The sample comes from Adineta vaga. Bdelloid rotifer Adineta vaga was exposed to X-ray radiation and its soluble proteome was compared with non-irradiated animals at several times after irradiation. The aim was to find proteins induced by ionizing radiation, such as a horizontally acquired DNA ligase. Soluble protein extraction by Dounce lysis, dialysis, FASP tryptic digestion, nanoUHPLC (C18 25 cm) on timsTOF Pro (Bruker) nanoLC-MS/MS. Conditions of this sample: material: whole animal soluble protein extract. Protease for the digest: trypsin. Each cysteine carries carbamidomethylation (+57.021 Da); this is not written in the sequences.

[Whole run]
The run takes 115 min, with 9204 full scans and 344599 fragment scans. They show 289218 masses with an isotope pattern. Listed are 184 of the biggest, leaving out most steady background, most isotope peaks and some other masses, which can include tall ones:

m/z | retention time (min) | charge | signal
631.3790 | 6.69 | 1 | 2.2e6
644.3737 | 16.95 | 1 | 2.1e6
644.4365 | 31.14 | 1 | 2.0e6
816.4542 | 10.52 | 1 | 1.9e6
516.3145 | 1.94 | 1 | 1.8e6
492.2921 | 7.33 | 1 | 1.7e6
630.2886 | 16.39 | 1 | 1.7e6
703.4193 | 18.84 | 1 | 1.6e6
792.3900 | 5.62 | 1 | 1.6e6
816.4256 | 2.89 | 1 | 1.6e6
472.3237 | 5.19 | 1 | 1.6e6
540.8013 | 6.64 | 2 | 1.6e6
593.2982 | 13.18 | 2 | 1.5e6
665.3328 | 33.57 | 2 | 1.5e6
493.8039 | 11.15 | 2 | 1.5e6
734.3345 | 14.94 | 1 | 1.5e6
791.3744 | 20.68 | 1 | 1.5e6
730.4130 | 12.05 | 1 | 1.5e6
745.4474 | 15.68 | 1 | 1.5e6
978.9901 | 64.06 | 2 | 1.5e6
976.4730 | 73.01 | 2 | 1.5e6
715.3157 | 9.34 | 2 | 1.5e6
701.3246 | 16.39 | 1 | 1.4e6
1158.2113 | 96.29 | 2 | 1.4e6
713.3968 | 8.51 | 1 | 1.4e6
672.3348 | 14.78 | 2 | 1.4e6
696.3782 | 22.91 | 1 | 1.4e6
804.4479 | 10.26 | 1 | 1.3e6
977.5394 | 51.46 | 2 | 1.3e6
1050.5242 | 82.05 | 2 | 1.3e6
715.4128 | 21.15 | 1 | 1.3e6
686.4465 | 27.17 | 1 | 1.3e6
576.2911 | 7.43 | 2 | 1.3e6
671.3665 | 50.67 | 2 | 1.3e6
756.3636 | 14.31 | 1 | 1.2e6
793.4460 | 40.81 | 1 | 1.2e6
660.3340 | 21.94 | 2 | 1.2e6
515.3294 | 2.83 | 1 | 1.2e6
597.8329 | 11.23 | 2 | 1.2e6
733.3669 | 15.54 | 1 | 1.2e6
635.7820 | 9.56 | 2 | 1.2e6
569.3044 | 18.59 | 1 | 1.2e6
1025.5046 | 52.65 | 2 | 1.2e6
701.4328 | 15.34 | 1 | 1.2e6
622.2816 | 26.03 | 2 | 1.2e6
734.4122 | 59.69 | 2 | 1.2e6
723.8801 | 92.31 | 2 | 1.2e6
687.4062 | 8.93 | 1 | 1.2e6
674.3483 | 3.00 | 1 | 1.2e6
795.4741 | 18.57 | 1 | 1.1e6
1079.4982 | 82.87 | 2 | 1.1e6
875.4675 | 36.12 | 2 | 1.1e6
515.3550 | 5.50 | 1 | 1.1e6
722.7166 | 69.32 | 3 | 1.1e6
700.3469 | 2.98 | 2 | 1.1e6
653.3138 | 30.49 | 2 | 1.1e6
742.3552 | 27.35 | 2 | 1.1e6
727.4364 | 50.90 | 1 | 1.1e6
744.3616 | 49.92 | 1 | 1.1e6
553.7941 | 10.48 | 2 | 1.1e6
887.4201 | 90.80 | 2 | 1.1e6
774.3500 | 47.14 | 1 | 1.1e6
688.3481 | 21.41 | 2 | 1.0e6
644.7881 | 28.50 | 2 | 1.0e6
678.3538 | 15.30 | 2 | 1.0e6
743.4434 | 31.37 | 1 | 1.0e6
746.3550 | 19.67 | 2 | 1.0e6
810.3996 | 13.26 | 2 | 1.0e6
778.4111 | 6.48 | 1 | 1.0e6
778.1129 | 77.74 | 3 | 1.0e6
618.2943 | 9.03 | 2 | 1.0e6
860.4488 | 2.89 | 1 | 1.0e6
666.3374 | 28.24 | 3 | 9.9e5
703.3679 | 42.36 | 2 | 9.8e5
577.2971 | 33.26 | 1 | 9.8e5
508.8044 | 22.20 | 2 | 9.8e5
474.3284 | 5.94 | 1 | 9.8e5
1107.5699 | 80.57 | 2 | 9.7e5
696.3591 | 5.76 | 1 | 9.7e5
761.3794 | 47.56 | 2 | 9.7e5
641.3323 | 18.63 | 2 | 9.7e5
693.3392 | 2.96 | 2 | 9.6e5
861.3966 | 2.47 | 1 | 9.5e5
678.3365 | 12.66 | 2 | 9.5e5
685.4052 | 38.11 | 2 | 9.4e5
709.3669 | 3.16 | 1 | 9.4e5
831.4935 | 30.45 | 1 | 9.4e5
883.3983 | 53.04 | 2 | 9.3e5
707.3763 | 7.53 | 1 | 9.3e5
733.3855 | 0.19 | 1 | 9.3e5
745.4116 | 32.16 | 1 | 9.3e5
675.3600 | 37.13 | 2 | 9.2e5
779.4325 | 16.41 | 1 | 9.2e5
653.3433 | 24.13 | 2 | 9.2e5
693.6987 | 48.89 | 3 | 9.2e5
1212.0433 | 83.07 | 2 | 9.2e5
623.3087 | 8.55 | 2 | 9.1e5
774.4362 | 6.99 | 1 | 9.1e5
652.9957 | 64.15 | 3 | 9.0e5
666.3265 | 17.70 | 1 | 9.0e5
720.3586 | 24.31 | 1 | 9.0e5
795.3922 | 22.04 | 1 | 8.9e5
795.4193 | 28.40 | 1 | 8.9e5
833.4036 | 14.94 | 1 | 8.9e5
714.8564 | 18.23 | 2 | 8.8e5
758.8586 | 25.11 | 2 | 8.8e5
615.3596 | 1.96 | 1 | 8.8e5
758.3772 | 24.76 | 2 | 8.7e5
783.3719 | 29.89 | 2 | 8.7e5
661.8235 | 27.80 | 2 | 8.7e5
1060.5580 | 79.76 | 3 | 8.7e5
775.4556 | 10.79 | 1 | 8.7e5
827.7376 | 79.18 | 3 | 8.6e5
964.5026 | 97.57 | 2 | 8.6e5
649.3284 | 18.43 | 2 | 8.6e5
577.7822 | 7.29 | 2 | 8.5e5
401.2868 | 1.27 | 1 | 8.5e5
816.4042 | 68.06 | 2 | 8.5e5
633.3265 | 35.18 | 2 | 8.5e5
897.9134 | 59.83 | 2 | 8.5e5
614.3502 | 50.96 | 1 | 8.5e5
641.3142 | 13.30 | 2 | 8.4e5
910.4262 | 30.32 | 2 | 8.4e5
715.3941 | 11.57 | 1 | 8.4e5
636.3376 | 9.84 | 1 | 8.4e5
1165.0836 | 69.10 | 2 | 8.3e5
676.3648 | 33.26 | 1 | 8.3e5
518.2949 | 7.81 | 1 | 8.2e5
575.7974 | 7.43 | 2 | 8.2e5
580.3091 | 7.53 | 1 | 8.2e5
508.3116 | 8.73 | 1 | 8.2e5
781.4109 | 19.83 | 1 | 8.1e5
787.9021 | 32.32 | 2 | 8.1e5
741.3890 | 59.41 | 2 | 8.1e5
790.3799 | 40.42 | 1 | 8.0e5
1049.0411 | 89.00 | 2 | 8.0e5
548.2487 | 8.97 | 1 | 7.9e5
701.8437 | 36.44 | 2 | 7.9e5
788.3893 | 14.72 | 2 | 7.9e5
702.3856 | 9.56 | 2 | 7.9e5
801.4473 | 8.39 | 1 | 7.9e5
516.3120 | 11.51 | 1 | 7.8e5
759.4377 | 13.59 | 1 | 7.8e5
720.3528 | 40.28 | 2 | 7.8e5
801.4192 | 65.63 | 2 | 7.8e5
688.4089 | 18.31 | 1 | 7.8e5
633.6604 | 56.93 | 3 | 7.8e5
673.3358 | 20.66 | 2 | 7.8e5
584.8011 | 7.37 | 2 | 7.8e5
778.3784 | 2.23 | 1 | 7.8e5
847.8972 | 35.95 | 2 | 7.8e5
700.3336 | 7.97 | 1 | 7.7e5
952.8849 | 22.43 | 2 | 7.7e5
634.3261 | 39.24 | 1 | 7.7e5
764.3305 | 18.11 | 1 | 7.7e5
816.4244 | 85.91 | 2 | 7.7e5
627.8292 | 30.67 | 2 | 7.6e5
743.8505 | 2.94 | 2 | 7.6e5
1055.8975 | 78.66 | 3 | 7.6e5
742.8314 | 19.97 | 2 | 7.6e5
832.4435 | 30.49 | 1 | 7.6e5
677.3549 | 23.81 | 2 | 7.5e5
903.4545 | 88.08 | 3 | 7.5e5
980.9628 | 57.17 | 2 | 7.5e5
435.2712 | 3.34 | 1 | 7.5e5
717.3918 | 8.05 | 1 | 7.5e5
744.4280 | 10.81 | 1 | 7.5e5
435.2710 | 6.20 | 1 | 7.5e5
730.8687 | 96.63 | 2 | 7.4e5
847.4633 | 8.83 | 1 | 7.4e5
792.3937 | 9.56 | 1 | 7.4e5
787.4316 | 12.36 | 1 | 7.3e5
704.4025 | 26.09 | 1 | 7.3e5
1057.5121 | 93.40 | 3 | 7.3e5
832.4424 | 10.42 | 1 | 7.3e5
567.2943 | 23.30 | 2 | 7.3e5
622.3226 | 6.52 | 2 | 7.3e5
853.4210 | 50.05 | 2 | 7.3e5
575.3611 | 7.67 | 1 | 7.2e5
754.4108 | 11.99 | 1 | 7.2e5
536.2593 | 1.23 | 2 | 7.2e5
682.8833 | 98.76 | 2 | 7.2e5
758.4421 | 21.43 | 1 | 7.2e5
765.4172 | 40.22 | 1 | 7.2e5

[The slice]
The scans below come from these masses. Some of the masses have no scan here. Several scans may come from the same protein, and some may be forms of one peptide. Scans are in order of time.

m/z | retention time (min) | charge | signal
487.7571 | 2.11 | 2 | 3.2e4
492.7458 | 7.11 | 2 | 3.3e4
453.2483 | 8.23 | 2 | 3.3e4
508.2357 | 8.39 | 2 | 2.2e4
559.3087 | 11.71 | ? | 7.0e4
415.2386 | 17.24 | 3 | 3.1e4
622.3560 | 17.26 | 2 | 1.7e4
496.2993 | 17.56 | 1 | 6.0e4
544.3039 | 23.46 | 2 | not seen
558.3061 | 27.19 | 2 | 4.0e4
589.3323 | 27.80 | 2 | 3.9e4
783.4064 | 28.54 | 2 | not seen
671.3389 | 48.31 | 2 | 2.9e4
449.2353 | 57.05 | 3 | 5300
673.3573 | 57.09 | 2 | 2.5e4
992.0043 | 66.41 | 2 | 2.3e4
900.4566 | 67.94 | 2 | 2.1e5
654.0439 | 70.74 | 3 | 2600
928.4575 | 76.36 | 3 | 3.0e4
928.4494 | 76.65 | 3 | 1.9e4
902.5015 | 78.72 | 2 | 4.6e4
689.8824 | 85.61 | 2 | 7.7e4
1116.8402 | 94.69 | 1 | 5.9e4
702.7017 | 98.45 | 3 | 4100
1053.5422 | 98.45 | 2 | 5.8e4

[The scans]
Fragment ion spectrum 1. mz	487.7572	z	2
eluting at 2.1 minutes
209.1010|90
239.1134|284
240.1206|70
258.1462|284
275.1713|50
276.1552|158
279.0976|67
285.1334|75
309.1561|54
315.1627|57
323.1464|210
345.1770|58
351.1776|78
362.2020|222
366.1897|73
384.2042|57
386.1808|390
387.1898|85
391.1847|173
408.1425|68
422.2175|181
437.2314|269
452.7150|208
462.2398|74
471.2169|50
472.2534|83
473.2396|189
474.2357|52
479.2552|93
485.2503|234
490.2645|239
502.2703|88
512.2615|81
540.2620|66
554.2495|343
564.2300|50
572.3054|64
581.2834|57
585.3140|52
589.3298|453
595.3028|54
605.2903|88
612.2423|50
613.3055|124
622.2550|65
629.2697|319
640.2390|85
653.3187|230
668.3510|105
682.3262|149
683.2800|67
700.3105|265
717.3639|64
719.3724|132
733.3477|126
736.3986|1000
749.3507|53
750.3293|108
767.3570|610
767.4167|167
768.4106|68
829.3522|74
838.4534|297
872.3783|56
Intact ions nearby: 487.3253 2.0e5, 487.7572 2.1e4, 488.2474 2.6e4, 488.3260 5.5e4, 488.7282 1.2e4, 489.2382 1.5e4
Matched peaks:
m/z 239.1134: b2
m/z 258.1462: y2-NH3
m/z 275.1713: y2
m/z 285.1334: int(HF)
m/z 345.1770: y3-NH3
m/z 362.2020: y3
m/z 384.2042: int(HFV)
m/z 386.1808: b3
m/z 437.2314: y7²⁺
m/z 472.2534: y4-H2O
m/z 473.2396: y4-NH3
m/z 485.2503: b4
m/z 490.2645: y4
m/z 512.2615: int(HFVQ)
m/z 572.3054: y5-NH3
m/z 585.3140: a5
m/z 589.3298: y5
m/z 595.3028: b5-H2O
m/z 613.3055: b5
m/z 682.3262: b6-H2O
m/z 719.3724: y6-NH3
m/z 736.3986: y6
Top hit: THFVQSQK (99%)
Likely interfering peptide: AHNVYDEK/2 at m/z 488.23, with b2 209.1010, y2 276.1552, b3 323.1464, y3 391.1847, b4 422.2175, y6 767.3570, b7 829.3522

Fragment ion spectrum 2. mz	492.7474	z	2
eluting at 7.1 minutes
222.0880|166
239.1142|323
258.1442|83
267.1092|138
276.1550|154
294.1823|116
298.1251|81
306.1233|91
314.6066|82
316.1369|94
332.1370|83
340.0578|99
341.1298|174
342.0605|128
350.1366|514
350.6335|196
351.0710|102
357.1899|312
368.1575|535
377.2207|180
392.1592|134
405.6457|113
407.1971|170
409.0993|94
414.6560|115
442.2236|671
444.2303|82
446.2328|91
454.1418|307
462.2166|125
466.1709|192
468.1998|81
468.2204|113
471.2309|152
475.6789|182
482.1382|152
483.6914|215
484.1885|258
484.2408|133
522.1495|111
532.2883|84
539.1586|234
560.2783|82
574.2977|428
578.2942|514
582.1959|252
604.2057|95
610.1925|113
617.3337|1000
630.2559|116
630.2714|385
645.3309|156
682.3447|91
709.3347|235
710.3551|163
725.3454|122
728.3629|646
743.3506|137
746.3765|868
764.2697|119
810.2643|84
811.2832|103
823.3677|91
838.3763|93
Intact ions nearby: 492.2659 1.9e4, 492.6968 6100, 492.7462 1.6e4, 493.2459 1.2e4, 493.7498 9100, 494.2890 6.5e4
Matched peaks:
m/z 239.1142: b2
m/z 258.1442: y2-H2O
m/z 267.1092: int(HE)
m/z 276.1550: y2
m/z 368.1575: b3
m/z 407.1971: y3
m/z 442.2236: y7²⁺
m/z 471.2309: int(EPLM)
m/z 560.2783: b5-H2O
m/z 578.2942: b5
m/z 617.3337: y5
m/z 709.3347: b6
m/z 728.3629: y6-H2O
m/z 746.3765: y6
m/z 838.3763: b7
Top hit: THEPLMEK (99%)

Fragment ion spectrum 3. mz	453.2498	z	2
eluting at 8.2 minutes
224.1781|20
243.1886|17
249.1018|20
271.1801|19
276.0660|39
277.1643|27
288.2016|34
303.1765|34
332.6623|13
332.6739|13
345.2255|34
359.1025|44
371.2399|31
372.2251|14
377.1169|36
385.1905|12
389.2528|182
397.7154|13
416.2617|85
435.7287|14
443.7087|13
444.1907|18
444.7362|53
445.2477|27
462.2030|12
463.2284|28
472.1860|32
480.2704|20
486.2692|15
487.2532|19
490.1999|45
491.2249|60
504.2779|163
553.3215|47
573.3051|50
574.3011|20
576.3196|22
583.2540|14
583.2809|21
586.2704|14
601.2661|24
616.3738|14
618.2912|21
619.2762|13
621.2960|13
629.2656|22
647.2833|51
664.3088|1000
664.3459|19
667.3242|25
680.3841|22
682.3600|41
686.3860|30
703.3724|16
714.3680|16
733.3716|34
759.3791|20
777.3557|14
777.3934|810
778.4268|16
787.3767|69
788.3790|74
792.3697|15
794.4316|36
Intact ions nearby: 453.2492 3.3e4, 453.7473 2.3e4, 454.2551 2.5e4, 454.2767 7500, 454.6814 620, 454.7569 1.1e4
Matched peaks:
m/z 224.1781: b2-H2O
m/z 271.1801: y2-NH3
m/z 276.0660: int(CD)
m/z 288.2016: y2
m/z 332.6623: y5²⁺
m/z 371.2399: y3-H2O
m/z 372.2251: y3-NH3
m/z 385.1905: b3-NH3
m/z 389.2528: y3
m/z 444.7362: parent-NH3²⁺
m/z 486.2692: y4-H2O
m/z 487.2532: y4-NH3
m/z 490.1999: int(LCDT)
m/z 504.2779: y4
m/z 601.2661: b5-NH3
m/z 618.2912: b5
m/z 647.2833: y5-NH3
m/z 664.3088: y5
m/z 759.3791: y6-H2O
m/z 777.3934: y6
Top hit: KLCDTIR (99%)

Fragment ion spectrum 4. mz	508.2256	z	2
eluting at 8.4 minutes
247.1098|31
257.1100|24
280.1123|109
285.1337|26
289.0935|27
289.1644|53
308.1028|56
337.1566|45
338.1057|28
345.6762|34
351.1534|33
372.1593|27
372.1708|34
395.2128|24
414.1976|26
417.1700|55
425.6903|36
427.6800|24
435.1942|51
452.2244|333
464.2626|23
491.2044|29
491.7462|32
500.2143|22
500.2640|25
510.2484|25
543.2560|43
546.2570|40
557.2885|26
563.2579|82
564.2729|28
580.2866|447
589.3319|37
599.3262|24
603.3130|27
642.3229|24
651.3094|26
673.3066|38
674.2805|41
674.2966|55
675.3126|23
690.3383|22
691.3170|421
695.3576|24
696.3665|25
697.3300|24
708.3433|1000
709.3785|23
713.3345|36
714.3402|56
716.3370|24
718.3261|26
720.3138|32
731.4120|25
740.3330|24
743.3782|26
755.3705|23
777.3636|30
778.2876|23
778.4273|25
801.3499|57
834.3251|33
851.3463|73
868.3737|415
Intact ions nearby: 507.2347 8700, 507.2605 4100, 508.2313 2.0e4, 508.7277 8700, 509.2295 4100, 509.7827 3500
Matched peaks:
m/z 280.1123: a2
m/z 289.1644: y2
m/z 308.1028: b2
m/z 435.1942: y3-NH3
m/z 452.2244: y3
m/z 563.2579: y4-NH3
m/z 580.2866: y4
m/z 691.3170: y5-NH3
m/z 708.3433: y5
m/z 851.3463: y6-NH3
m/z 868.3737: y6
Top hit: FCQQYNR (98%)

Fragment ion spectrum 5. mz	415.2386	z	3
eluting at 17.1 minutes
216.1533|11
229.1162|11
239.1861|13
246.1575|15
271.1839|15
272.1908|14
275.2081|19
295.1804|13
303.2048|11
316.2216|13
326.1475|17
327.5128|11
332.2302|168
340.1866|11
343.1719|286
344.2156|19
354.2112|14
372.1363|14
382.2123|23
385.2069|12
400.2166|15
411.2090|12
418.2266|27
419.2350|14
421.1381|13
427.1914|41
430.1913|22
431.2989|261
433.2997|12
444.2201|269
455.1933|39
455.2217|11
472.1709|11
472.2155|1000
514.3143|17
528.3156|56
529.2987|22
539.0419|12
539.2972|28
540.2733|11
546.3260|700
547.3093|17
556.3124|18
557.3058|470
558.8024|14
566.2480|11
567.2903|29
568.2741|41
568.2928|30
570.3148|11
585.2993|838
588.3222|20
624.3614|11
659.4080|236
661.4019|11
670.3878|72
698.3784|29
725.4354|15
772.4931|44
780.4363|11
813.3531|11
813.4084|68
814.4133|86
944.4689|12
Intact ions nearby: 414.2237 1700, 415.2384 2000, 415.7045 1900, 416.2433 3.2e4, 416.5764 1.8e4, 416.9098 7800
Matched peaks:
m/z 216.1533: y4²⁺
m/z 229.1162: int(ID)
m/z 275.2081: y2
m/z 326.1475: b3-NH3
m/z 332.2302: y3
m/z 343.1719: b3
m/z 385.2069: int(IDVG)
m/z 400.2166: int(DVGK)
m/z 431.2989: y4
m/z 444.2201: a4
m/z 455.1933: b4-NH3
m/z 472.2155: b4
m/z 528.3156: y5-H2O
m/z 529.2987: y5-NH3
m/z 546.3260: y5
m/z 557.3058: a5
m/z 567.2903: b5-H2O
m/z 568.2741: b5-NH3
m/z 585.2993: b5
m/z 659.4080: y6
m/z 670.3878: a6
m/z 698.3784: b6
m/z 772.4931: y7
m/z 813.4084: b7
Top hit: RADELIDVGKK (99%)

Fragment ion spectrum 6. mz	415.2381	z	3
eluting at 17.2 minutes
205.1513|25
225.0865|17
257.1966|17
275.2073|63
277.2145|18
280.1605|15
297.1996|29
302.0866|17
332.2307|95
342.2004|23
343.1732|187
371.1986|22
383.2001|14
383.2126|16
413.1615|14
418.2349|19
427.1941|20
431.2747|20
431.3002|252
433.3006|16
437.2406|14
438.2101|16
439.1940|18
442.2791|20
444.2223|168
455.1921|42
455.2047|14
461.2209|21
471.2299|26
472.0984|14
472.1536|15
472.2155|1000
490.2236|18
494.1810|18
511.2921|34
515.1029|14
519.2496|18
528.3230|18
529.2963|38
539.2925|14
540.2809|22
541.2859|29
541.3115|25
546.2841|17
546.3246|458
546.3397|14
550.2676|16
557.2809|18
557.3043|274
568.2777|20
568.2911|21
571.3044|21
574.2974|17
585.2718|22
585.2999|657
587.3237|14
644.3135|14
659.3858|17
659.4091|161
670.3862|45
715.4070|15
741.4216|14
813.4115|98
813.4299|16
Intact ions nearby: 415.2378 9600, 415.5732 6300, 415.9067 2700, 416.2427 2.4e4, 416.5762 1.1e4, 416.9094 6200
The same precursor as scan 5 and at about the same time. The peaks in common include that scan's b4, b5, b7, y2, y3, y4, y5 and y6.
Matched peaks:
m/z 257.1966: y2-H2O
m/z 275.2073: y2
m/z 332.2307: y3
m/z 342.2004: int(LID)
m/z 343.1732: b3
m/z 431.3002: y4
m/z 444.2223: a4
m/z 455.1921: b4-NH3
m/z 472.2155: b4
m/z 529.2963: y5-NH3
m/z 546.3246: y5
m/z 557.3043: a5
m/z 568.2777: b5-NH3
m/z 585.2999: b5
m/z 659.4091: y6
m/z 813.4115: b7
Top hit: RADELIDVGKK (99%)

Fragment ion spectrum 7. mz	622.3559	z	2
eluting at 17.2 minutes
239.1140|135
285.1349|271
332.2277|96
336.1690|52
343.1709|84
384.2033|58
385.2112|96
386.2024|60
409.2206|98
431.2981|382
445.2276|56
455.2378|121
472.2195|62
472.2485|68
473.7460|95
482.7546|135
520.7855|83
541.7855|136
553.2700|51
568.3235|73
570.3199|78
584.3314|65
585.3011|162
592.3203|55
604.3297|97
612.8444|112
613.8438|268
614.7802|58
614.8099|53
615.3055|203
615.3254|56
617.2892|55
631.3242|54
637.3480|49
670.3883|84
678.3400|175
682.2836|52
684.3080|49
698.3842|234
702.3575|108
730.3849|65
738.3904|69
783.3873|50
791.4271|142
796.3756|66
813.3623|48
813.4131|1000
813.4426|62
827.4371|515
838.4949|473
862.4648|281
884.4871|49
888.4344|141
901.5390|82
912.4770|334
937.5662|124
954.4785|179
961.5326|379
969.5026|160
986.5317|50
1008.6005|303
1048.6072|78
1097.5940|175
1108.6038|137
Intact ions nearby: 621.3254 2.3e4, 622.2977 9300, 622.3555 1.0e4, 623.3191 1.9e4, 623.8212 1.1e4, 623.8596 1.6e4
Same neutral mass as scan 5, in a different charge state and at about the same time. The peaks in common include scan 5's b3, b4, b5, b6, b7, y3 and y4.
Matched peaks:
m/z 332.2277: y3
m/z 343.1709: b3
m/z 385.2112: int(IDVG)
m/z 431.2981: y4
m/z 472.2195: b4
m/z 585.3011: b5
m/z 613.8438: parent-NH3²⁺
m/z 670.3883: a6
m/z 698.3842: b6
m/z 796.3756: b7-NH3
m/z 813.4131: b7
m/z 884.4871: a8
m/z 901.5390: y8
m/z 912.4770: b8
m/z 969.5026: b9
m/z 1097.5940: b10
Top hit: RADELIDVGKK (99%)

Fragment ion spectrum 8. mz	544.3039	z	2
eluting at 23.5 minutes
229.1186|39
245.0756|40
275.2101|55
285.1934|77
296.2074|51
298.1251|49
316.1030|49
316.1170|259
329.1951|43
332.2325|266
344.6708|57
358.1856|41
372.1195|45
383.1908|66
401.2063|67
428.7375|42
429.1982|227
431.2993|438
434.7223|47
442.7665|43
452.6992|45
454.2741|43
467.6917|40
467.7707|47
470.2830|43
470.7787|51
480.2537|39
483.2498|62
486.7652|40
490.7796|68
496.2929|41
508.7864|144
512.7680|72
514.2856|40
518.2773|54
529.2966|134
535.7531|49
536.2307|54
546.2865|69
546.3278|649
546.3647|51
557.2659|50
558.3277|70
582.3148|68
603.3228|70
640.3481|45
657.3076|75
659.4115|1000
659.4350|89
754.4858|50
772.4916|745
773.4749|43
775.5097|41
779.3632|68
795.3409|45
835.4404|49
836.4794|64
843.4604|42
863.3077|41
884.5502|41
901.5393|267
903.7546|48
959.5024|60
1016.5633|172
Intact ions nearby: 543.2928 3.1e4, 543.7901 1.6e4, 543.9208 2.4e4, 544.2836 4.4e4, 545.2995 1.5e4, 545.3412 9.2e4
Relative to scan 6, the neutral mass is about 156.10 Da lighter. Recurring here: that scan's y2, y3, y4, y5 and y6. Shifted by that mass: that scan's b4 to 316.1170 (b3 here), b5 to 429.1982 (b4 here), b7 to 657.3076 (b6 here).
Matched peaks:
m/z 229.1186: int(ID)
m/z 245.0756: int(DE)
m/z 275.2101: y2
m/z 285.1934: int(VGK)
m/z 316.1170: b3
m/z 332.2325: y3
m/z 401.2063: a4
m/z 429.1982: b4
m/z 431.2993: y4
m/z 442.7665: y8-NH3²⁺
m/z 508.7864: y9²⁺
m/z 529.2966: y5-NH3
m/z 546.3278: y5
m/z 657.3076: b6
m/z 659.4115: y6
m/z 754.4858: y7-H2O
m/z 772.4916: y7
m/z 901.5393: y8
m/z 1016.5633: y9
Top hit: ADELIDVGKK (99%)

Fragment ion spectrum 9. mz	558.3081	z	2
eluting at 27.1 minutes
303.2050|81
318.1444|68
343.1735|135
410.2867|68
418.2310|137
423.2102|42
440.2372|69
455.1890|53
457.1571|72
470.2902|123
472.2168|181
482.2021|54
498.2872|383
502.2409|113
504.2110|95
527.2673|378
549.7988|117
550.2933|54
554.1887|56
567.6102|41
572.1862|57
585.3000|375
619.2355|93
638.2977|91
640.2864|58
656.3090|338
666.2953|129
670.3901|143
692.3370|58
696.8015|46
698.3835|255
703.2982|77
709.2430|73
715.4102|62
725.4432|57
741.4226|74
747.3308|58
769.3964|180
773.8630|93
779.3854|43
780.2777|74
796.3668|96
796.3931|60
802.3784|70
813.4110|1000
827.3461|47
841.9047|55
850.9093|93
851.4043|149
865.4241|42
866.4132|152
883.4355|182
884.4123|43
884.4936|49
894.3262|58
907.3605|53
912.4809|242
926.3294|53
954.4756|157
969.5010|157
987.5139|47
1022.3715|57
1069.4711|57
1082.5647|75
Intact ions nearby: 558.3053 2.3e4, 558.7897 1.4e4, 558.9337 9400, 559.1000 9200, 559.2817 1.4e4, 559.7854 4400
Against scan 6, this peptide measures about 128.09 Da lighter. The peaks in common include that scan's b3, b4, b5 and b7. Moved by the same mass: that scan's y4 to 303.2050 (y3 here), y5 to 418.2310 (y4 here).
Matched peaks:
m/z 303.2050: y3
m/z 343.1735: b3
m/z 418.2310: y4
m/z 455.1890: b4-NH3
m/z 472.2168: b4
m/z 549.7988: parent-NH3²⁺
m/z 585.3000: b5
m/z 670.3901: a6
m/z 698.3835: b6
m/z 796.3931: b7-NH3
m/z 813.4110: b7
m/z 912.4809: b8
m/z 969.5010: b9
Top hit: RADELIDVGK (99%)

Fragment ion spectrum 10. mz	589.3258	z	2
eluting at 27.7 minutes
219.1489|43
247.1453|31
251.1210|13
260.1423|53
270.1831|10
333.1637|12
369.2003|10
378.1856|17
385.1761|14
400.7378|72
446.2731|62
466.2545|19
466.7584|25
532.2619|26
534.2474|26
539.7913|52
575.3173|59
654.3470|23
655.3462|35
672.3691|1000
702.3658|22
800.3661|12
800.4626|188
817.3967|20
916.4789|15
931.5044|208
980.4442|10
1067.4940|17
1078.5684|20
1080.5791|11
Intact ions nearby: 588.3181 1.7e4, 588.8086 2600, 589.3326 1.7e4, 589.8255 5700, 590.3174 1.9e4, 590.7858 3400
Matched peaks:
m/z 219.1489: a2
m/z 247.1453: b2
m/z 260.1423: int(MK)
m/z 378.1856: b3
m/z 400.7378: y7²⁺
m/z 446.2731: y4
m/z 466.2545: y8²⁺
m/z 539.7913: y9²⁺
m/z 575.3173: y5
m/z 655.3462: y6-NH3
m/z 672.3691: y6
m/z 800.4626: y7
m/z 931.5044: y8
m/z 1078.5684: y9
Top hit: VFMKPESALR (99%)

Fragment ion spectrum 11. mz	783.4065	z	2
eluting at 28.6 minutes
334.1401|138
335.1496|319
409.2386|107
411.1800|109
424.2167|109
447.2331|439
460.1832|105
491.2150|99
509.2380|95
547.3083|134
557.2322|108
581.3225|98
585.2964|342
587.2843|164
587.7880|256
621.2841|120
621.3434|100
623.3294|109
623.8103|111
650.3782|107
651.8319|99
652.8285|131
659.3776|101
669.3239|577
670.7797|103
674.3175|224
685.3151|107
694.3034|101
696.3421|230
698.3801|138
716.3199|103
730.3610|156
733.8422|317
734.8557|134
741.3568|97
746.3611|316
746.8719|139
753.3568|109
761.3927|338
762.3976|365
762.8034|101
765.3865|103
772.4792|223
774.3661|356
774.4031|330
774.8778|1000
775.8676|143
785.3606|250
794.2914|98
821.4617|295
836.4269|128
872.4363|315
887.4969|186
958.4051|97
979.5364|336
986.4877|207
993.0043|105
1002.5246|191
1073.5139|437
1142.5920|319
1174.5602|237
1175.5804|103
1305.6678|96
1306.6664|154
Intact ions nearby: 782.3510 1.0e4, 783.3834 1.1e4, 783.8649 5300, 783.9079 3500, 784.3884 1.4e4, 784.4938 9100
Matched peaks:
m/z 424.2167: y3
m/z 587.2843: y4
m/z 674.3175: y5
m/z 774.4031: parent-H2O²⁺
m/z 821.4617: b7
m/z 979.5364: b9
m/z 986.4877: y8
m/z 1142.5920: b10
m/z 1305.6678: b11
m/z 1306.6664: b11 iso1
Top hit: TPRPQQLASYYNK (99%)

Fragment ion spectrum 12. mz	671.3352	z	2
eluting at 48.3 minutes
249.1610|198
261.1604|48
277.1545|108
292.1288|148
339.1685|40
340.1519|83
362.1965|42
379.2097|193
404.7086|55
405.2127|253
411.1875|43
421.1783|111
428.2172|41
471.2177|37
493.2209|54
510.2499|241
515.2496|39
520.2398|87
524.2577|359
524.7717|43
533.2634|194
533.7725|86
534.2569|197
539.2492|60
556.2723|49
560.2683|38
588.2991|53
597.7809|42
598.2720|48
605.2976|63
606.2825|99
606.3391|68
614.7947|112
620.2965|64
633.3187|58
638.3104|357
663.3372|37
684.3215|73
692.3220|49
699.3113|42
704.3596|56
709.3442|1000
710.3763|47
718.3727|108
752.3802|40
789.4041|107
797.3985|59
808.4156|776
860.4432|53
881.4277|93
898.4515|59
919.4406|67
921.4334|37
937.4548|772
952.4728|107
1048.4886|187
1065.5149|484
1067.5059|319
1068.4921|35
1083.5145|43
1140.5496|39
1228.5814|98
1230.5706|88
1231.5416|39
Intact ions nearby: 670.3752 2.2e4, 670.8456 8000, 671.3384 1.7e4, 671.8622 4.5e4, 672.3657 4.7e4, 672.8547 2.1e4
Matched peaks:
m/z 249.1610: a2
m/z 277.1545: b2
m/z 292.1288: int(YQ)
m/z 379.2097: y3
m/z 404.7086: y7²⁺
m/z 405.2127: b3
m/z 428.2172: int(QEVA)
m/z 493.2209: y4-NH3
m/z 510.2499: y4
m/z 520.2398: int(YQEV)
m/z 524.2577: y9-H2O²⁺
m/z 533.2634: y9²⁺
m/z 534.2569: b4
m/z 606.2825: y10-NH3²⁺
m/z 614.7947: y10²⁺
m/z 633.3187: b5
m/z 638.3104: y5
m/z 692.3220: y6-NH3
m/z 704.3596: b6
m/z 709.3442: y6
m/z 808.4156: y7
m/z 919.4406: y8-H2O
m/z 937.4548: y8
m/z 1048.4886: y9-NH3
m/z 1065.5149: y9
m/z 1228.5814: y10
Top hit: IYQEVAQMGFR (99%)

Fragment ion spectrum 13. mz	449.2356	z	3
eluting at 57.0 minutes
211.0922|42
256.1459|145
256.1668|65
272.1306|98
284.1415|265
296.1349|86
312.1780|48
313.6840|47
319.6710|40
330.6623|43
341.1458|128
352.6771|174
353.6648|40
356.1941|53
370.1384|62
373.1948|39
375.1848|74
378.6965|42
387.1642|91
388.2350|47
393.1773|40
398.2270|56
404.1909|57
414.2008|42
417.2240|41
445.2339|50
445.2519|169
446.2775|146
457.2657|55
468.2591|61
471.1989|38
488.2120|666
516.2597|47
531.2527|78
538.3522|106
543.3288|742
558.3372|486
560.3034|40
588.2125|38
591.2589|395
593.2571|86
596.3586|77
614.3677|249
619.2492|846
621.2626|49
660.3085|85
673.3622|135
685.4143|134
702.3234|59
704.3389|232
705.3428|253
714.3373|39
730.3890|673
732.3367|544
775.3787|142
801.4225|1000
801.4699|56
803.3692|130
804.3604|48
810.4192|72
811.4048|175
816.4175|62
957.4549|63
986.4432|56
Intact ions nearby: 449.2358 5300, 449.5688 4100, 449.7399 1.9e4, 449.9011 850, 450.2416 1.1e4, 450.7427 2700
Matched peaks:
m/z 387.1642: int(DRD)
m/z 446.2775: y3
m/z 468.2591: int(LAPW)
m/z 488.2120: b4
m/z 516.2597: int(RDML)
m/z 543.3288: y4
m/z 591.2589: a5
m/z 614.3677: y5
m/z 619.2492: b5
m/z 704.3389: a6
m/z 732.3367: b6
m/z 775.3787: a7
m/z 803.3692: b7
Top hit: TDRDMLAPWLK (99%)

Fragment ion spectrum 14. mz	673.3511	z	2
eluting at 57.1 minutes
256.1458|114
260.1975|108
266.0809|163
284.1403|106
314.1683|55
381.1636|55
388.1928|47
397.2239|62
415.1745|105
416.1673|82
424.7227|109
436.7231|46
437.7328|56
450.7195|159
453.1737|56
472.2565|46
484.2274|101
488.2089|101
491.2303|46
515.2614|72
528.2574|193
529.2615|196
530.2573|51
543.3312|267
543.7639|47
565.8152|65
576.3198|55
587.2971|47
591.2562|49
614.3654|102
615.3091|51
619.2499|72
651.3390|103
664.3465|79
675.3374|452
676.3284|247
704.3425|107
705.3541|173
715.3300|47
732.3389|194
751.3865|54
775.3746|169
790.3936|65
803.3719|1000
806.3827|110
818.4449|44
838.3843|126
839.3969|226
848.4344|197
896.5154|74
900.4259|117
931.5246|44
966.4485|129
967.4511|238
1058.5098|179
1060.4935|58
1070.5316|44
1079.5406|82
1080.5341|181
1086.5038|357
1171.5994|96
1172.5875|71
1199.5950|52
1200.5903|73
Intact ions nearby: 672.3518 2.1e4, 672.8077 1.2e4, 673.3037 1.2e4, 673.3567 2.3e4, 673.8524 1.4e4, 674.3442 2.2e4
Same neutral mass as scan 13, at another charge and at about the same time. The peaks in common include scan 13's b4, b5, b6, b7, y4 and y5.
Matched peaks:
m/z 260.1975: y2
m/z 397.2239: int(PWL)
m/z 450.7195: b8²⁺
m/z 488.2089: b4
m/z 543.3312: y4
m/z 543.7639: b9²⁺
m/z 591.2562: a5
m/z 614.3654: y5
m/z 619.2499: b5
m/z 664.3465: parent-H2O²⁺
m/z 704.3425: a6
m/z 732.3389: b6
m/z 775.3746: a7
m/z 803.3719: b7
m/z 900.4259: b8
m/z 1058.5098: a9
m/z 1086.5038: b9
m/z 1171.5994: a10
m/z 1199.5950: b10
m/z 1200.5903: b10 iso1
Top hit: TDRDMLAPWLK (99%)

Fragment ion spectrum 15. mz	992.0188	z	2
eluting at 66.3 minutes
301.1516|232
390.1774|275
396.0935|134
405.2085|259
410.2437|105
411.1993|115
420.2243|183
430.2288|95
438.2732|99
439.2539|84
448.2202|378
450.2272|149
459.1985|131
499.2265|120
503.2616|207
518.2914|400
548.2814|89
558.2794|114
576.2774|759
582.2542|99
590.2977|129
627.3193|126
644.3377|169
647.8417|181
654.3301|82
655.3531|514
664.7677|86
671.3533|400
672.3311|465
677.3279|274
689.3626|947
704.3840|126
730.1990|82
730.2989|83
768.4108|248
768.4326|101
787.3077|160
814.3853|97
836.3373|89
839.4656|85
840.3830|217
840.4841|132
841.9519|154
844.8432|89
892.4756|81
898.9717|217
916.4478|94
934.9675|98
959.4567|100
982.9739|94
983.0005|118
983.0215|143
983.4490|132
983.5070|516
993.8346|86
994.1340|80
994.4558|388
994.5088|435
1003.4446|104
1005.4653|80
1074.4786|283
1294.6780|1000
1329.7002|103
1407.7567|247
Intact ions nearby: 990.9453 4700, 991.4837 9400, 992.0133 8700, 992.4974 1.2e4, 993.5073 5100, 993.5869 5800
Matched peaks:
m/z 301.1516: b3
m/z 390.1774: int(NFQ)
m/z 405.2085: y3
m/z 420.2243: a4
m/z 448.2202: b4
m/z 503.2616: int(NFQL)
m/z 518.2914: y4
m/z 548.2814: a5
m/z 576.2774: b5
m/z 647.8417: y11²⁺
m/z 655.3531: y5
m/z 671.3533: b6-H2O
m/z 672.3311: b6-NH3
m/z 689.3626: b6
m/z 704.3840: y12²⁺
m/z 768.4108: y13²⁺
m/z 768.4326: y6
m/z 839.4656: y7
m/z 841.9519: y14²⁺
m/z 898.9717: y15²⁺
m/z 983.0215: parent-H2O²⁺
m/z 983.5070: parent-NH3²⁺
m/z 1294.6780: y11
m/z 1407.7567: y12
Top hit: SVNFQLPETQALHLETR (99%)

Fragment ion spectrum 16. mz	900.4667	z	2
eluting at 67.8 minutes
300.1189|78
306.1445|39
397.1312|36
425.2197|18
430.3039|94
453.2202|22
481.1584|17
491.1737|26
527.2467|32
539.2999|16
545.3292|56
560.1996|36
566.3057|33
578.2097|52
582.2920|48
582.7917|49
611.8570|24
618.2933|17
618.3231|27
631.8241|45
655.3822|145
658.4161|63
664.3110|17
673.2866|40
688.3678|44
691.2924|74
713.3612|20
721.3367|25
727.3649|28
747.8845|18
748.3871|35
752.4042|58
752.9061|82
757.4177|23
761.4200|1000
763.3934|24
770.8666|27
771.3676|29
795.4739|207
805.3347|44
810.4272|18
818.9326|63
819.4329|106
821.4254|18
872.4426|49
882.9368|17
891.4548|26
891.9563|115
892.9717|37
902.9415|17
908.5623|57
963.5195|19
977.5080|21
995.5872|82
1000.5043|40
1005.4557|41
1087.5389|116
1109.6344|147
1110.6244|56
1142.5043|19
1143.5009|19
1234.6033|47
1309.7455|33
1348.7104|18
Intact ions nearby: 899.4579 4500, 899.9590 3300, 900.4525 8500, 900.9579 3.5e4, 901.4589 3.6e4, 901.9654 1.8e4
Matched peaks:
m/z 300.1189: int(PDS)
m/z 430.3039: y4
m/z 491.1737: b4
m/z 527.2467: int(PDSLN)
m/z 545.3292: y5
m/z 560.1996: b5-H2O
m/z 578.2097: b5
m/z 611.8570: y11²⁺
m/z 655.3822: y12²⁺
m/z 658.4161: y6
m/z 673.2866: b6-H2O
m/z 691.2924: b6
m/z 721.3367: b13²⁺
m/z 752.4042: y14-H2O²⁺
m/z 752.9061: y14-NH3²⁺
m/z 761.4200: y14²⁺
m/z 770.8666: b14²⁺
m/z 771.3676: b14²⁺ iso1
m/z 795.4739: y7
m/z 805.3347: b7
m/z 810.4272: y15-NH3²⁺
m/z 818.9326: y15²⁺
m/z 819.4329: y15²⁺ iso1
m/z 891.4548: parent-H2O²⁺
m/z 891.9563: parent-NH3²⁺
m/z 908.5623: y8
m/z 995.5872: y9
m/z 1005.4557: b9
m/z 1109.6344: y10
m/z 1142.5043: b10
m/z 1143.5009: b10 iso1
m/z 1309.7455: y12
Top hit: YDPDSLNSLHIDAVIK (99%)

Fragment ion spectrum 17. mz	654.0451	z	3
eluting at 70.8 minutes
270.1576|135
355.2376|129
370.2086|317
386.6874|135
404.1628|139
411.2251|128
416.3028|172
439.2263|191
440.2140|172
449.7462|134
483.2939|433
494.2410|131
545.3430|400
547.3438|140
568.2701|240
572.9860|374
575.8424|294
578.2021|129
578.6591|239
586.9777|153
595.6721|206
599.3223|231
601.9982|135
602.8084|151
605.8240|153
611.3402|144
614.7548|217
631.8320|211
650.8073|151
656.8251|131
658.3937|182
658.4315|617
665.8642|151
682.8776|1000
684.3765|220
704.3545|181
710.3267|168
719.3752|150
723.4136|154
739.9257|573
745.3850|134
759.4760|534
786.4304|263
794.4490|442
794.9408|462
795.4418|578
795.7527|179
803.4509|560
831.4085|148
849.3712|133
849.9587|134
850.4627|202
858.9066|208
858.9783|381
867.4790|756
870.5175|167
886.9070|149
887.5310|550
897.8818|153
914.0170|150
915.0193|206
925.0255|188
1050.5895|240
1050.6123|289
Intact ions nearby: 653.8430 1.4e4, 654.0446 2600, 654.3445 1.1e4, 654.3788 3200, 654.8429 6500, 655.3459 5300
Matched peaks:
m/z 355.2376: b3
m/z 370.2086: int(LQQ)
m/z 416.3028: y3
m/z 483.2939: b4
m/z 545.3430: y4
m/z 578.6591: y14³⁺
m/z 658.4315: y5
m/z 682.8776: y11²⁺
m/z 759.4760: y6
m/z 794.4490: b7-NH3
m/z 794.9408: y13-NH3²⁺
m/z 795.4418: y13-NH3²⁺ iso1
m/z 803.4509: y13²⁺
m/z 858.9783: y14-NH3²⁺
m/z 867.4790: y14²⁺
m/z 870.5175: y7-NH3
m/z 887.5310: y7
m/z 915.0193: y15-H2O²⁺
m/z 1050.5895: y8
Top hit: LLQQISQVYQTIELKR (99%)

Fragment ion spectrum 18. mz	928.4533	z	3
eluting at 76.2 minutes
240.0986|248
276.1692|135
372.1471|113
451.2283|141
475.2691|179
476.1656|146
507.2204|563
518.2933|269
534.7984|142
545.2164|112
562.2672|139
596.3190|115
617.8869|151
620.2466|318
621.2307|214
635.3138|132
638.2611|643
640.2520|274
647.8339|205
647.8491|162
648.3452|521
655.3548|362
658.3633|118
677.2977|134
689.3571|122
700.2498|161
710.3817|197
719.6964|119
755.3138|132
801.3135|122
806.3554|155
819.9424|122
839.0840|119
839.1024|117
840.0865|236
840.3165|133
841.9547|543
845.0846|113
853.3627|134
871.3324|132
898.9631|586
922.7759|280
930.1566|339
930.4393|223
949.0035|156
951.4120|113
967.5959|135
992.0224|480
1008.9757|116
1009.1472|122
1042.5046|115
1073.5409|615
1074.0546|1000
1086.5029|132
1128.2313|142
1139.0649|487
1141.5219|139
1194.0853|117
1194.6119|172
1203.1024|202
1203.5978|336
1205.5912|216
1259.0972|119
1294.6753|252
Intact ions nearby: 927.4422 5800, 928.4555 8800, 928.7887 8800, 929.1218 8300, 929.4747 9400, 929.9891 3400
Compared with scan 15, the neutral mass is about 800.32 Da heavier. Shared peaks include that scan's y4, y5, y11, y11²⁺, y14²⁺ and y15²⁺.
Matched peaks:
m/z 276.1692: y2
m/z 475.2691: y8-H2O²⁺
m/z 507.2204: b4
m/z 518.2933: y4
m/z 534.7984: y9²⁺
m/z 620.2466: b5-H2O
m/z 621.2307: b5-NH3
m/z 638.2611: b5
m/z 647.8339: y11²⁺
m/z 655.3548: y5
m/z 801.3135: b6
m/z 841.9547: y14²⁺
m/z 845.0846: y21³⁺
m/z 871.3324: b7-NH3
m/z 898.9631: y15²⁺
m/z 922.7759: parent-NH3³⁺
m/z 992.0224: y17²⁺
m/z 1073.5409: y18²⁺
m/z 1139.0649: y19²⁺
m/z 1194.0853: y20-H2O²⁺
m/z 1203.1024: y20²⁺
m/z 1203.5978: y20²⁺ iso1
m/z 1294.6753: y11
Top hit: YSQQMYSVNFQLPETQALHLETR (99%)

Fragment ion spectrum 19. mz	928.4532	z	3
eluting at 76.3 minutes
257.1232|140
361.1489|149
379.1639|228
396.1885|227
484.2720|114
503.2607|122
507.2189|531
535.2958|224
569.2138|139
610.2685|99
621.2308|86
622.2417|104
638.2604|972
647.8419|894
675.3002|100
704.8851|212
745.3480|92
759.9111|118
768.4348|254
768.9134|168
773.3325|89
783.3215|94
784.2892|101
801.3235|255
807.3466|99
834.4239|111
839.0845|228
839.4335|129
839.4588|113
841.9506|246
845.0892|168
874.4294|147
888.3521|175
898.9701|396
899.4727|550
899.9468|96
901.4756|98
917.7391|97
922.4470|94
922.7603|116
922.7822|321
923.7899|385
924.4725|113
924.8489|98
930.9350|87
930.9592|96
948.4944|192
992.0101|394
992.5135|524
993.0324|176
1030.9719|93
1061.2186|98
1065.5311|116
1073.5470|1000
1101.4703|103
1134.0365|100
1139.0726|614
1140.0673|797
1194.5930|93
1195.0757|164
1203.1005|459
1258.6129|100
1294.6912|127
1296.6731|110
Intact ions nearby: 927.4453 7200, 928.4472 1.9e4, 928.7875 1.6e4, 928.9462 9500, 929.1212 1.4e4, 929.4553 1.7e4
The same precursor as scan 18 and at about the same time. Shared peaks include scan 18's y11²⁺, y14²⁺, y15²⁺, y17²⁺, y18²⁺, y19²⁺, y20²⁺ and y21³⁺.
Matched peaks:
m/z 257.1232: int(QQ)
m/z 361.1489: b3-H2O
m/z 379.1639: b3
m/z 484.2720: y8²⁺
m/z 503.2607: int(NFQL)
m/z 507.2189: b4
m/z 610.2685: a5
m/z 621.2308: b5-NH3
m/z 638.2604: b5
m/z 647.8419: y11²⁺
m/z 759.9111: y13-NH3²⁺
m/z 768.4348: y6
m/z 773.3325: a6
m/z 783.3215: b6-H2O
m/z 784.2892: b6-NH3
m/z 801.3235: b6
m/z 839.4588: y7
m/z 841.9506: y14²⁺
m/z 845.0892: y21³⁺
m/z 888.3521: b7
m/z 898.9701: y15²⁺
m/z 899.4727: y15²⁺ iso1
m/z 922.4470: parent-H2O³⁺
m/z 922.7822: parent-NH3³⁺
m/z 948.4944: y16²⁺
m/z 992.0101: y17²⁺
m/z 992.5135: y17²⁺ iso1
m/z 1073.5470: y18²⁺
m/z 1101.4703: b9
m/z 1139.0726: y19²⁺
m/z 1194.5930: y20-NH3²⁺
m/z 1203.1005: y20²⁺
m/z 1258.6129: y21-NH3²⁺
m/z 1294.6912: y11
Top hit: YSQQMYSVNFQLPETQALHLETR (99%)

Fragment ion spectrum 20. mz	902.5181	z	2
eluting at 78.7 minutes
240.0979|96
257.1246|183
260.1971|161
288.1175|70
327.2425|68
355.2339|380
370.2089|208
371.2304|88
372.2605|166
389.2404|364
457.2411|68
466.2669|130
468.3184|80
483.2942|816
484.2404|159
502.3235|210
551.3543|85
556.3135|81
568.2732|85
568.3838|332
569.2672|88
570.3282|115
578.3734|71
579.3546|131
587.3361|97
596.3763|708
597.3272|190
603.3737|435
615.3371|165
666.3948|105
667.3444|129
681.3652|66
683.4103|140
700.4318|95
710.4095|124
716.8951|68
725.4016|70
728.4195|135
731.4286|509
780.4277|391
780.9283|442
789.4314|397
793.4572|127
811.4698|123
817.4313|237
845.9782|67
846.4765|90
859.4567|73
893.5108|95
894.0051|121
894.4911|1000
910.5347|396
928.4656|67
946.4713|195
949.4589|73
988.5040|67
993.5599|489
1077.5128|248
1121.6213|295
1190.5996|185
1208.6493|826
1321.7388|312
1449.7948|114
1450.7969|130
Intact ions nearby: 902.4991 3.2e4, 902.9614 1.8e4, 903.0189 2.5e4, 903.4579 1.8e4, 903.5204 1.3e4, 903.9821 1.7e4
Compared with scan 17, the neutral mass is about 156.09 Da lighter. Recurring here: that scan's b3 and b4. Moved by the same mass, divided by the ion's charge: scan 17's y4 to 389.2404 (y3 here), y6 to 603.3737 (y5 here), y7 to 731.4286 (y6 here), y8 to 894.4911 (y7 here), y13²⁺ to 725.4016 (y12²⁺ here).
Matched peaks:
m/z 257.1246: int(QQ)
m/z 260.1971: y2
m/z 327.2425: a3
m/z 355.2339: b3
m/z 370.2089: int(LQQ)
m/z 371.2304: y3-H2O
m/z 389.2404: y3
m/z 457.2411: int(QQIS)
m/z 466.2669: b4-NH3
m/z 483.2942: b4
m/z 502.3235: y4
m/z 568.3838: a5
m/z 578.3734: b5-H2O
m/z 579.3546: b5-NH3
m/z 596.3763: b5
m/z 603.3737: y5
m/z 683.4103: b6
m/z 716.8951: y12-NH3²⁺
m/z 725.4016: y12²⁺
m/z 731.4286: y6
m/z 780.4277: y13-H2O²⁺
m/z 780.9283: y13-H2O²⁺ iso1
m/z 789.4314: y13²⁺
m/z 793.4572: b7-H2O
m/z 811.4698: b7
m/z 845.9782: y14²⁺
m/z 846.4765: y14²⁺ iso1
m/z 893.5108: parent-H2O²⁺
m/z 894.0051: parent-NH3²⁺
m/z 894.4911: y7
m/z 910.5347: b8
m/z 993.5599: y8
m/z 1121.6213: y9
m/z 1208.6493: y10
m/z 1321.7388: y11
m/z 1449.7948: y12
m/z 1450.7969: y12 iso1
Top hit: LLQQISQVYQTIELK (99%)

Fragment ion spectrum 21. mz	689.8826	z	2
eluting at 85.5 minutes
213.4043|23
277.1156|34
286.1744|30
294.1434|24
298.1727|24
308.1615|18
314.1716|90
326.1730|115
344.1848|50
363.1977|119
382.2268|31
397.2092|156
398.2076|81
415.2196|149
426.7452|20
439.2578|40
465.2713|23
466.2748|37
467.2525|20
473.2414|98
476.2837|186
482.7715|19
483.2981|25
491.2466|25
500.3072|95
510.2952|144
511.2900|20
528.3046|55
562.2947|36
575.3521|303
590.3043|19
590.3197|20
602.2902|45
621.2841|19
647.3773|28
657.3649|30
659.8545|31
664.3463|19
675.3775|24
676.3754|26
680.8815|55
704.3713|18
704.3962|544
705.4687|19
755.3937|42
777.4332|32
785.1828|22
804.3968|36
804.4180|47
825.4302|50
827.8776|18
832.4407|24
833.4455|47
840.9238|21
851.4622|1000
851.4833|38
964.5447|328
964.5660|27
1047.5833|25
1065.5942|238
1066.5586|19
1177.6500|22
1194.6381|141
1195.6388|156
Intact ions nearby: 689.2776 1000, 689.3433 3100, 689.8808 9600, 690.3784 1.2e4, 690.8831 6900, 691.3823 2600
Matched peaks:
m/z 286.1744: a3
m/z 314.1716: b3
m/z 344.1848: y6-NH3²⁺
m/z 363.1977: y3
m/z 397.2092: b4-H2O
m/z 415.2196: b4
m/z 476.2837: y4
m/z 482.7715: y8²⁺
m/z 500.3072: a5
m/z 510.2952: b5-H2O
m/z 528.3046: b5
m/z 575.3521: y5
m/z 647.3773: a6
m/z 657.3649: b6-H2O
m/z 675.3775: b6
m/z 680.8815: parent-H2O²⁺
m/z 704.3962: y6
m/z 804.4180: b7
m/z 833.4455: y7-H2O
m/z 851.4622: y7
m/z 964.5447: y8
m/z 1047.5833: y9-H2O
m/z 1065.5942: y9
m/z 1194.6381: y10
m/z 1195.6388: y10 iso1
Top hit: ALETLFEVITSR (99%)

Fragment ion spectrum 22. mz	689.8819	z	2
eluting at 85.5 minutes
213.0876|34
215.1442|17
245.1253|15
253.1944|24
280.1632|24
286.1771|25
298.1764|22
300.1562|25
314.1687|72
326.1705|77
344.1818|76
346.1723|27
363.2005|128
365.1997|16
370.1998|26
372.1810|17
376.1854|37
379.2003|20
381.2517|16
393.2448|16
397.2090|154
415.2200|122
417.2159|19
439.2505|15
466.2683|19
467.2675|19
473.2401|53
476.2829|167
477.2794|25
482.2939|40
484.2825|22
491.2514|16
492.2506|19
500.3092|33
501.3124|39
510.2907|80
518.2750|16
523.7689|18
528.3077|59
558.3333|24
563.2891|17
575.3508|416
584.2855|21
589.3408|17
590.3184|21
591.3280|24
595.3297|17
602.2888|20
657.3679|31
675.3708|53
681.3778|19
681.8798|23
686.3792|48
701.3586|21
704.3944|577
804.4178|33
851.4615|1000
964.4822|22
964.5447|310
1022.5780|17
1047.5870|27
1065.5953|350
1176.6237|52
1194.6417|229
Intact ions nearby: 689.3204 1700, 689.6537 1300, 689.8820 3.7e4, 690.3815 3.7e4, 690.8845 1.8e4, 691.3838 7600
The same precursor as scan 21 and at about the same time. Recurring here: that scan's y3, y4, y5, y6, y7, y8, y9 and y10.
Matched peaks:
m/z 245.1253: y2-NH3
m/z 286.1771: a3
m/z 314.1687: b3
m/z 326.1705: int(LET-H2O)
m/z 344.1818: int(LET)
m/z 346.1723: y3-NH3
m/z 363.2005: y3
m/z 376.1854: int(FEV)
m/z 397.2090: b4-H2O
m/z 415.2200: b4
m/z 476.2829: y4
m/z 491.2514: int(ETLF)
m/z 500.3092: a5
m/z 510.2907: b5-H2O
m/z 528.3077: b5
m/z 558.3333: y5-NH3
m/z 575.3508: y5
m/z 657.3679: b6-H2O
m/z 675.3708: b6
m/z 681.3778: parent-NH3²⁺
m/z 681.8798: parent-NH3²⁺ iso1
m/z 686.3792: y6-H2O
m/z 704.3944: y6
m/z 804.4178: b7
m/z 851.4615: y7
m/z 964.5447: y8
m/z 1047.5870: y9-H2O
m/z 1065.5953: y9
m/z 1176.6237: y10-H2O
m/z 1194.6417: y10
Top hit: ALETLFEVITSR (99%)

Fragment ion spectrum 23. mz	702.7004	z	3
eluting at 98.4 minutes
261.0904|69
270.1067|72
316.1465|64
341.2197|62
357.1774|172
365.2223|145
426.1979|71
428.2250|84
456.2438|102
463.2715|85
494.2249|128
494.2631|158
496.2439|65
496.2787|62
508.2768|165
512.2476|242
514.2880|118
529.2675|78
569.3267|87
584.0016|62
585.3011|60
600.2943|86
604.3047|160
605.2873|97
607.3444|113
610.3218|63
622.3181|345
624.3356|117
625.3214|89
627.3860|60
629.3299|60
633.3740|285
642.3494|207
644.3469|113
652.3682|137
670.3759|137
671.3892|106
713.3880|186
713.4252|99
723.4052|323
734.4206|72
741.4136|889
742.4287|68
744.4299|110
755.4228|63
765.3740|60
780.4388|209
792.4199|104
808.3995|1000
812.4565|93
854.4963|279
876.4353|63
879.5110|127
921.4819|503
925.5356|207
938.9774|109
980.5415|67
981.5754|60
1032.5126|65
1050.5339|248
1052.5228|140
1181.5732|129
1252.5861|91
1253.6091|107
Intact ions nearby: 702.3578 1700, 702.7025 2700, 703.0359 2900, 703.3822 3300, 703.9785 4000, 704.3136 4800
Matched peaks:
m/z 261.0904: int(ME)
m/z 341.2197: b3
m/z 357.1774: int(QLD)
m/z 365.2223: y3
m/z 456.2438: int(VQLD)
m/z 494.2631: y4
m/z 569.3267: b5
m/z 604.3047: y5-H2O
m/z 605.2873: y5-NH3
m/z 622.3181: y5
m/z 652.3682: b6-H2O
m/z 670.3759: b6
m/z 723.4052: b7-H2O
m/z 741.4136: b7
m/z 808.3995: y6
m/z 854.4963: b8
m/z 921.4819: y7
m/z 925.5356: b9
m/z 938.9774: y16-NH3²⁺
m/z 1032.5126: y8-H2O
m/z 1050.5339: y8
m/z 1181.5732: y9
m/z 1252.5861: y10
Top hit: LVQLDTAIAMELWQEAFK (99%)

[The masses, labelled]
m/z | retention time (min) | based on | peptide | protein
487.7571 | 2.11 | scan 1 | THFVQSQK | a variant or close relative of Eukaryotic translation initiation factor 3 subunit A (A0A814CT57)
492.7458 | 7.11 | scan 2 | THEPLMEK | Eukaryotic translation initiation factor 3 subunit A (A0A814CT57)
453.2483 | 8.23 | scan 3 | KLCDTIR | Eukaryotic translation initiation factor 3 subunit A (A0A814CT57)
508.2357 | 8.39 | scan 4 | FCQQYNR | Eukaryotic translation initiation factor 3 subunit A (A0A814CT57)
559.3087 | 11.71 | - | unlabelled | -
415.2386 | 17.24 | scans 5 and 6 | RADELIDVGKK | a variant or close relative of Eukaryotic translation initiation factor 3 subunit A (A0A814CT57)
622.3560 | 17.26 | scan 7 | RADELIDVGKK | a variant or close relative of Eukaryotic translation initiation factor 3 subunit A (A0A814CT57)
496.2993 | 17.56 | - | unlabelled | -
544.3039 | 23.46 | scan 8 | ADELIDVGKK | a variant or close relative of Eukaryotic translation initiation factor 3 subunit A (A0A814CT57)
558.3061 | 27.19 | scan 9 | RADELIDVGK | a variant or close relative of Eukaryotic translation initiation factor 3 subunit A (A0A814CT57)
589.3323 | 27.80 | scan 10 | VFMKPESALR | Eukaryotic translation initiation factor 3 subunit A (A0A814CT57)
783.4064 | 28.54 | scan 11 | TPRPQQLASYYNK | a variant or close relative of Eukaryotic translation initiation factor 3 subunit A (A0A814CT57)
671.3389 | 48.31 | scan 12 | IYQEVAQMGFR | Eukaryotic translation initiation factor 3 subunit A (A0A814CT57)
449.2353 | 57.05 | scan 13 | TDRDMLAPWLK | Eukaryotic translation initiation factor 3 subunit A (A0A814CT57)
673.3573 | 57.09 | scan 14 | TDRDMLAPWLK | Eukaryotic translation initiation factor 3 subunit A (A0A814CT57)
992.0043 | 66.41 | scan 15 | SVNFQLPETQALHLETR | Eukaryotic translation initiation factor 3 subunit A (A0A814CT57)
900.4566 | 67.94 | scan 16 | YDPDSLNSLHIDAVIK | a variant or close relative of Eukaryotic translation initiation factor 3 subunit A (A0A814CT57)
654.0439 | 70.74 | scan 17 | LLQQISQVYQTIELKR | a variant or close relative of Eukaryotic translation initiation factor 3 subunit A (A0A814CT57)
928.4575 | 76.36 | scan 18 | YSQQMYSVNFQLPETQALHLETR | Eukaryotic translation initiation factor 3 subunit A (A0A814CT57)
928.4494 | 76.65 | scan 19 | YSQQMYSVNFQLPETQALHLETR | Eukaryotic translation initiation factor 3 subunit A (A0A814CT57)
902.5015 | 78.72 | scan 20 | LLQQISQVYQTIELK | a variant or close relative of Eukaryotic translation initiation factor 3 subunit A (A0A814CT57)
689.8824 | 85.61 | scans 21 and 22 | ALETLFEVITSR | Eukaryotic translation initiation factor 3 subunit A (A0A814CT57)
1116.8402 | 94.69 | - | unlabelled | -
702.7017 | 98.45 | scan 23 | LVQLDTAIAMELWQEAFK | Eukaryotic translation initiation factor 3 subunit A (A0A814CT57)
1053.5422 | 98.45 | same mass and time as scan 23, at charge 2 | LVQLDTAIAMELWQEAFK | Eukaryotic translation initiation factor 3 subunit A (A0A814CT57)

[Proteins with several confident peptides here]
- Scans 1, 2, 3, 4, 5, 6, 7, 8, 9, 10, 11, 12, 13, 14, 15, 16, 17, 18, 19, 20, 21, 22 and 23: 18 peptides of Eukaryotic translation initiation factor 3 subunit A (EDS130_LOCUS12163, A0A814CT57, Adineta ricciae) or of its close relatives.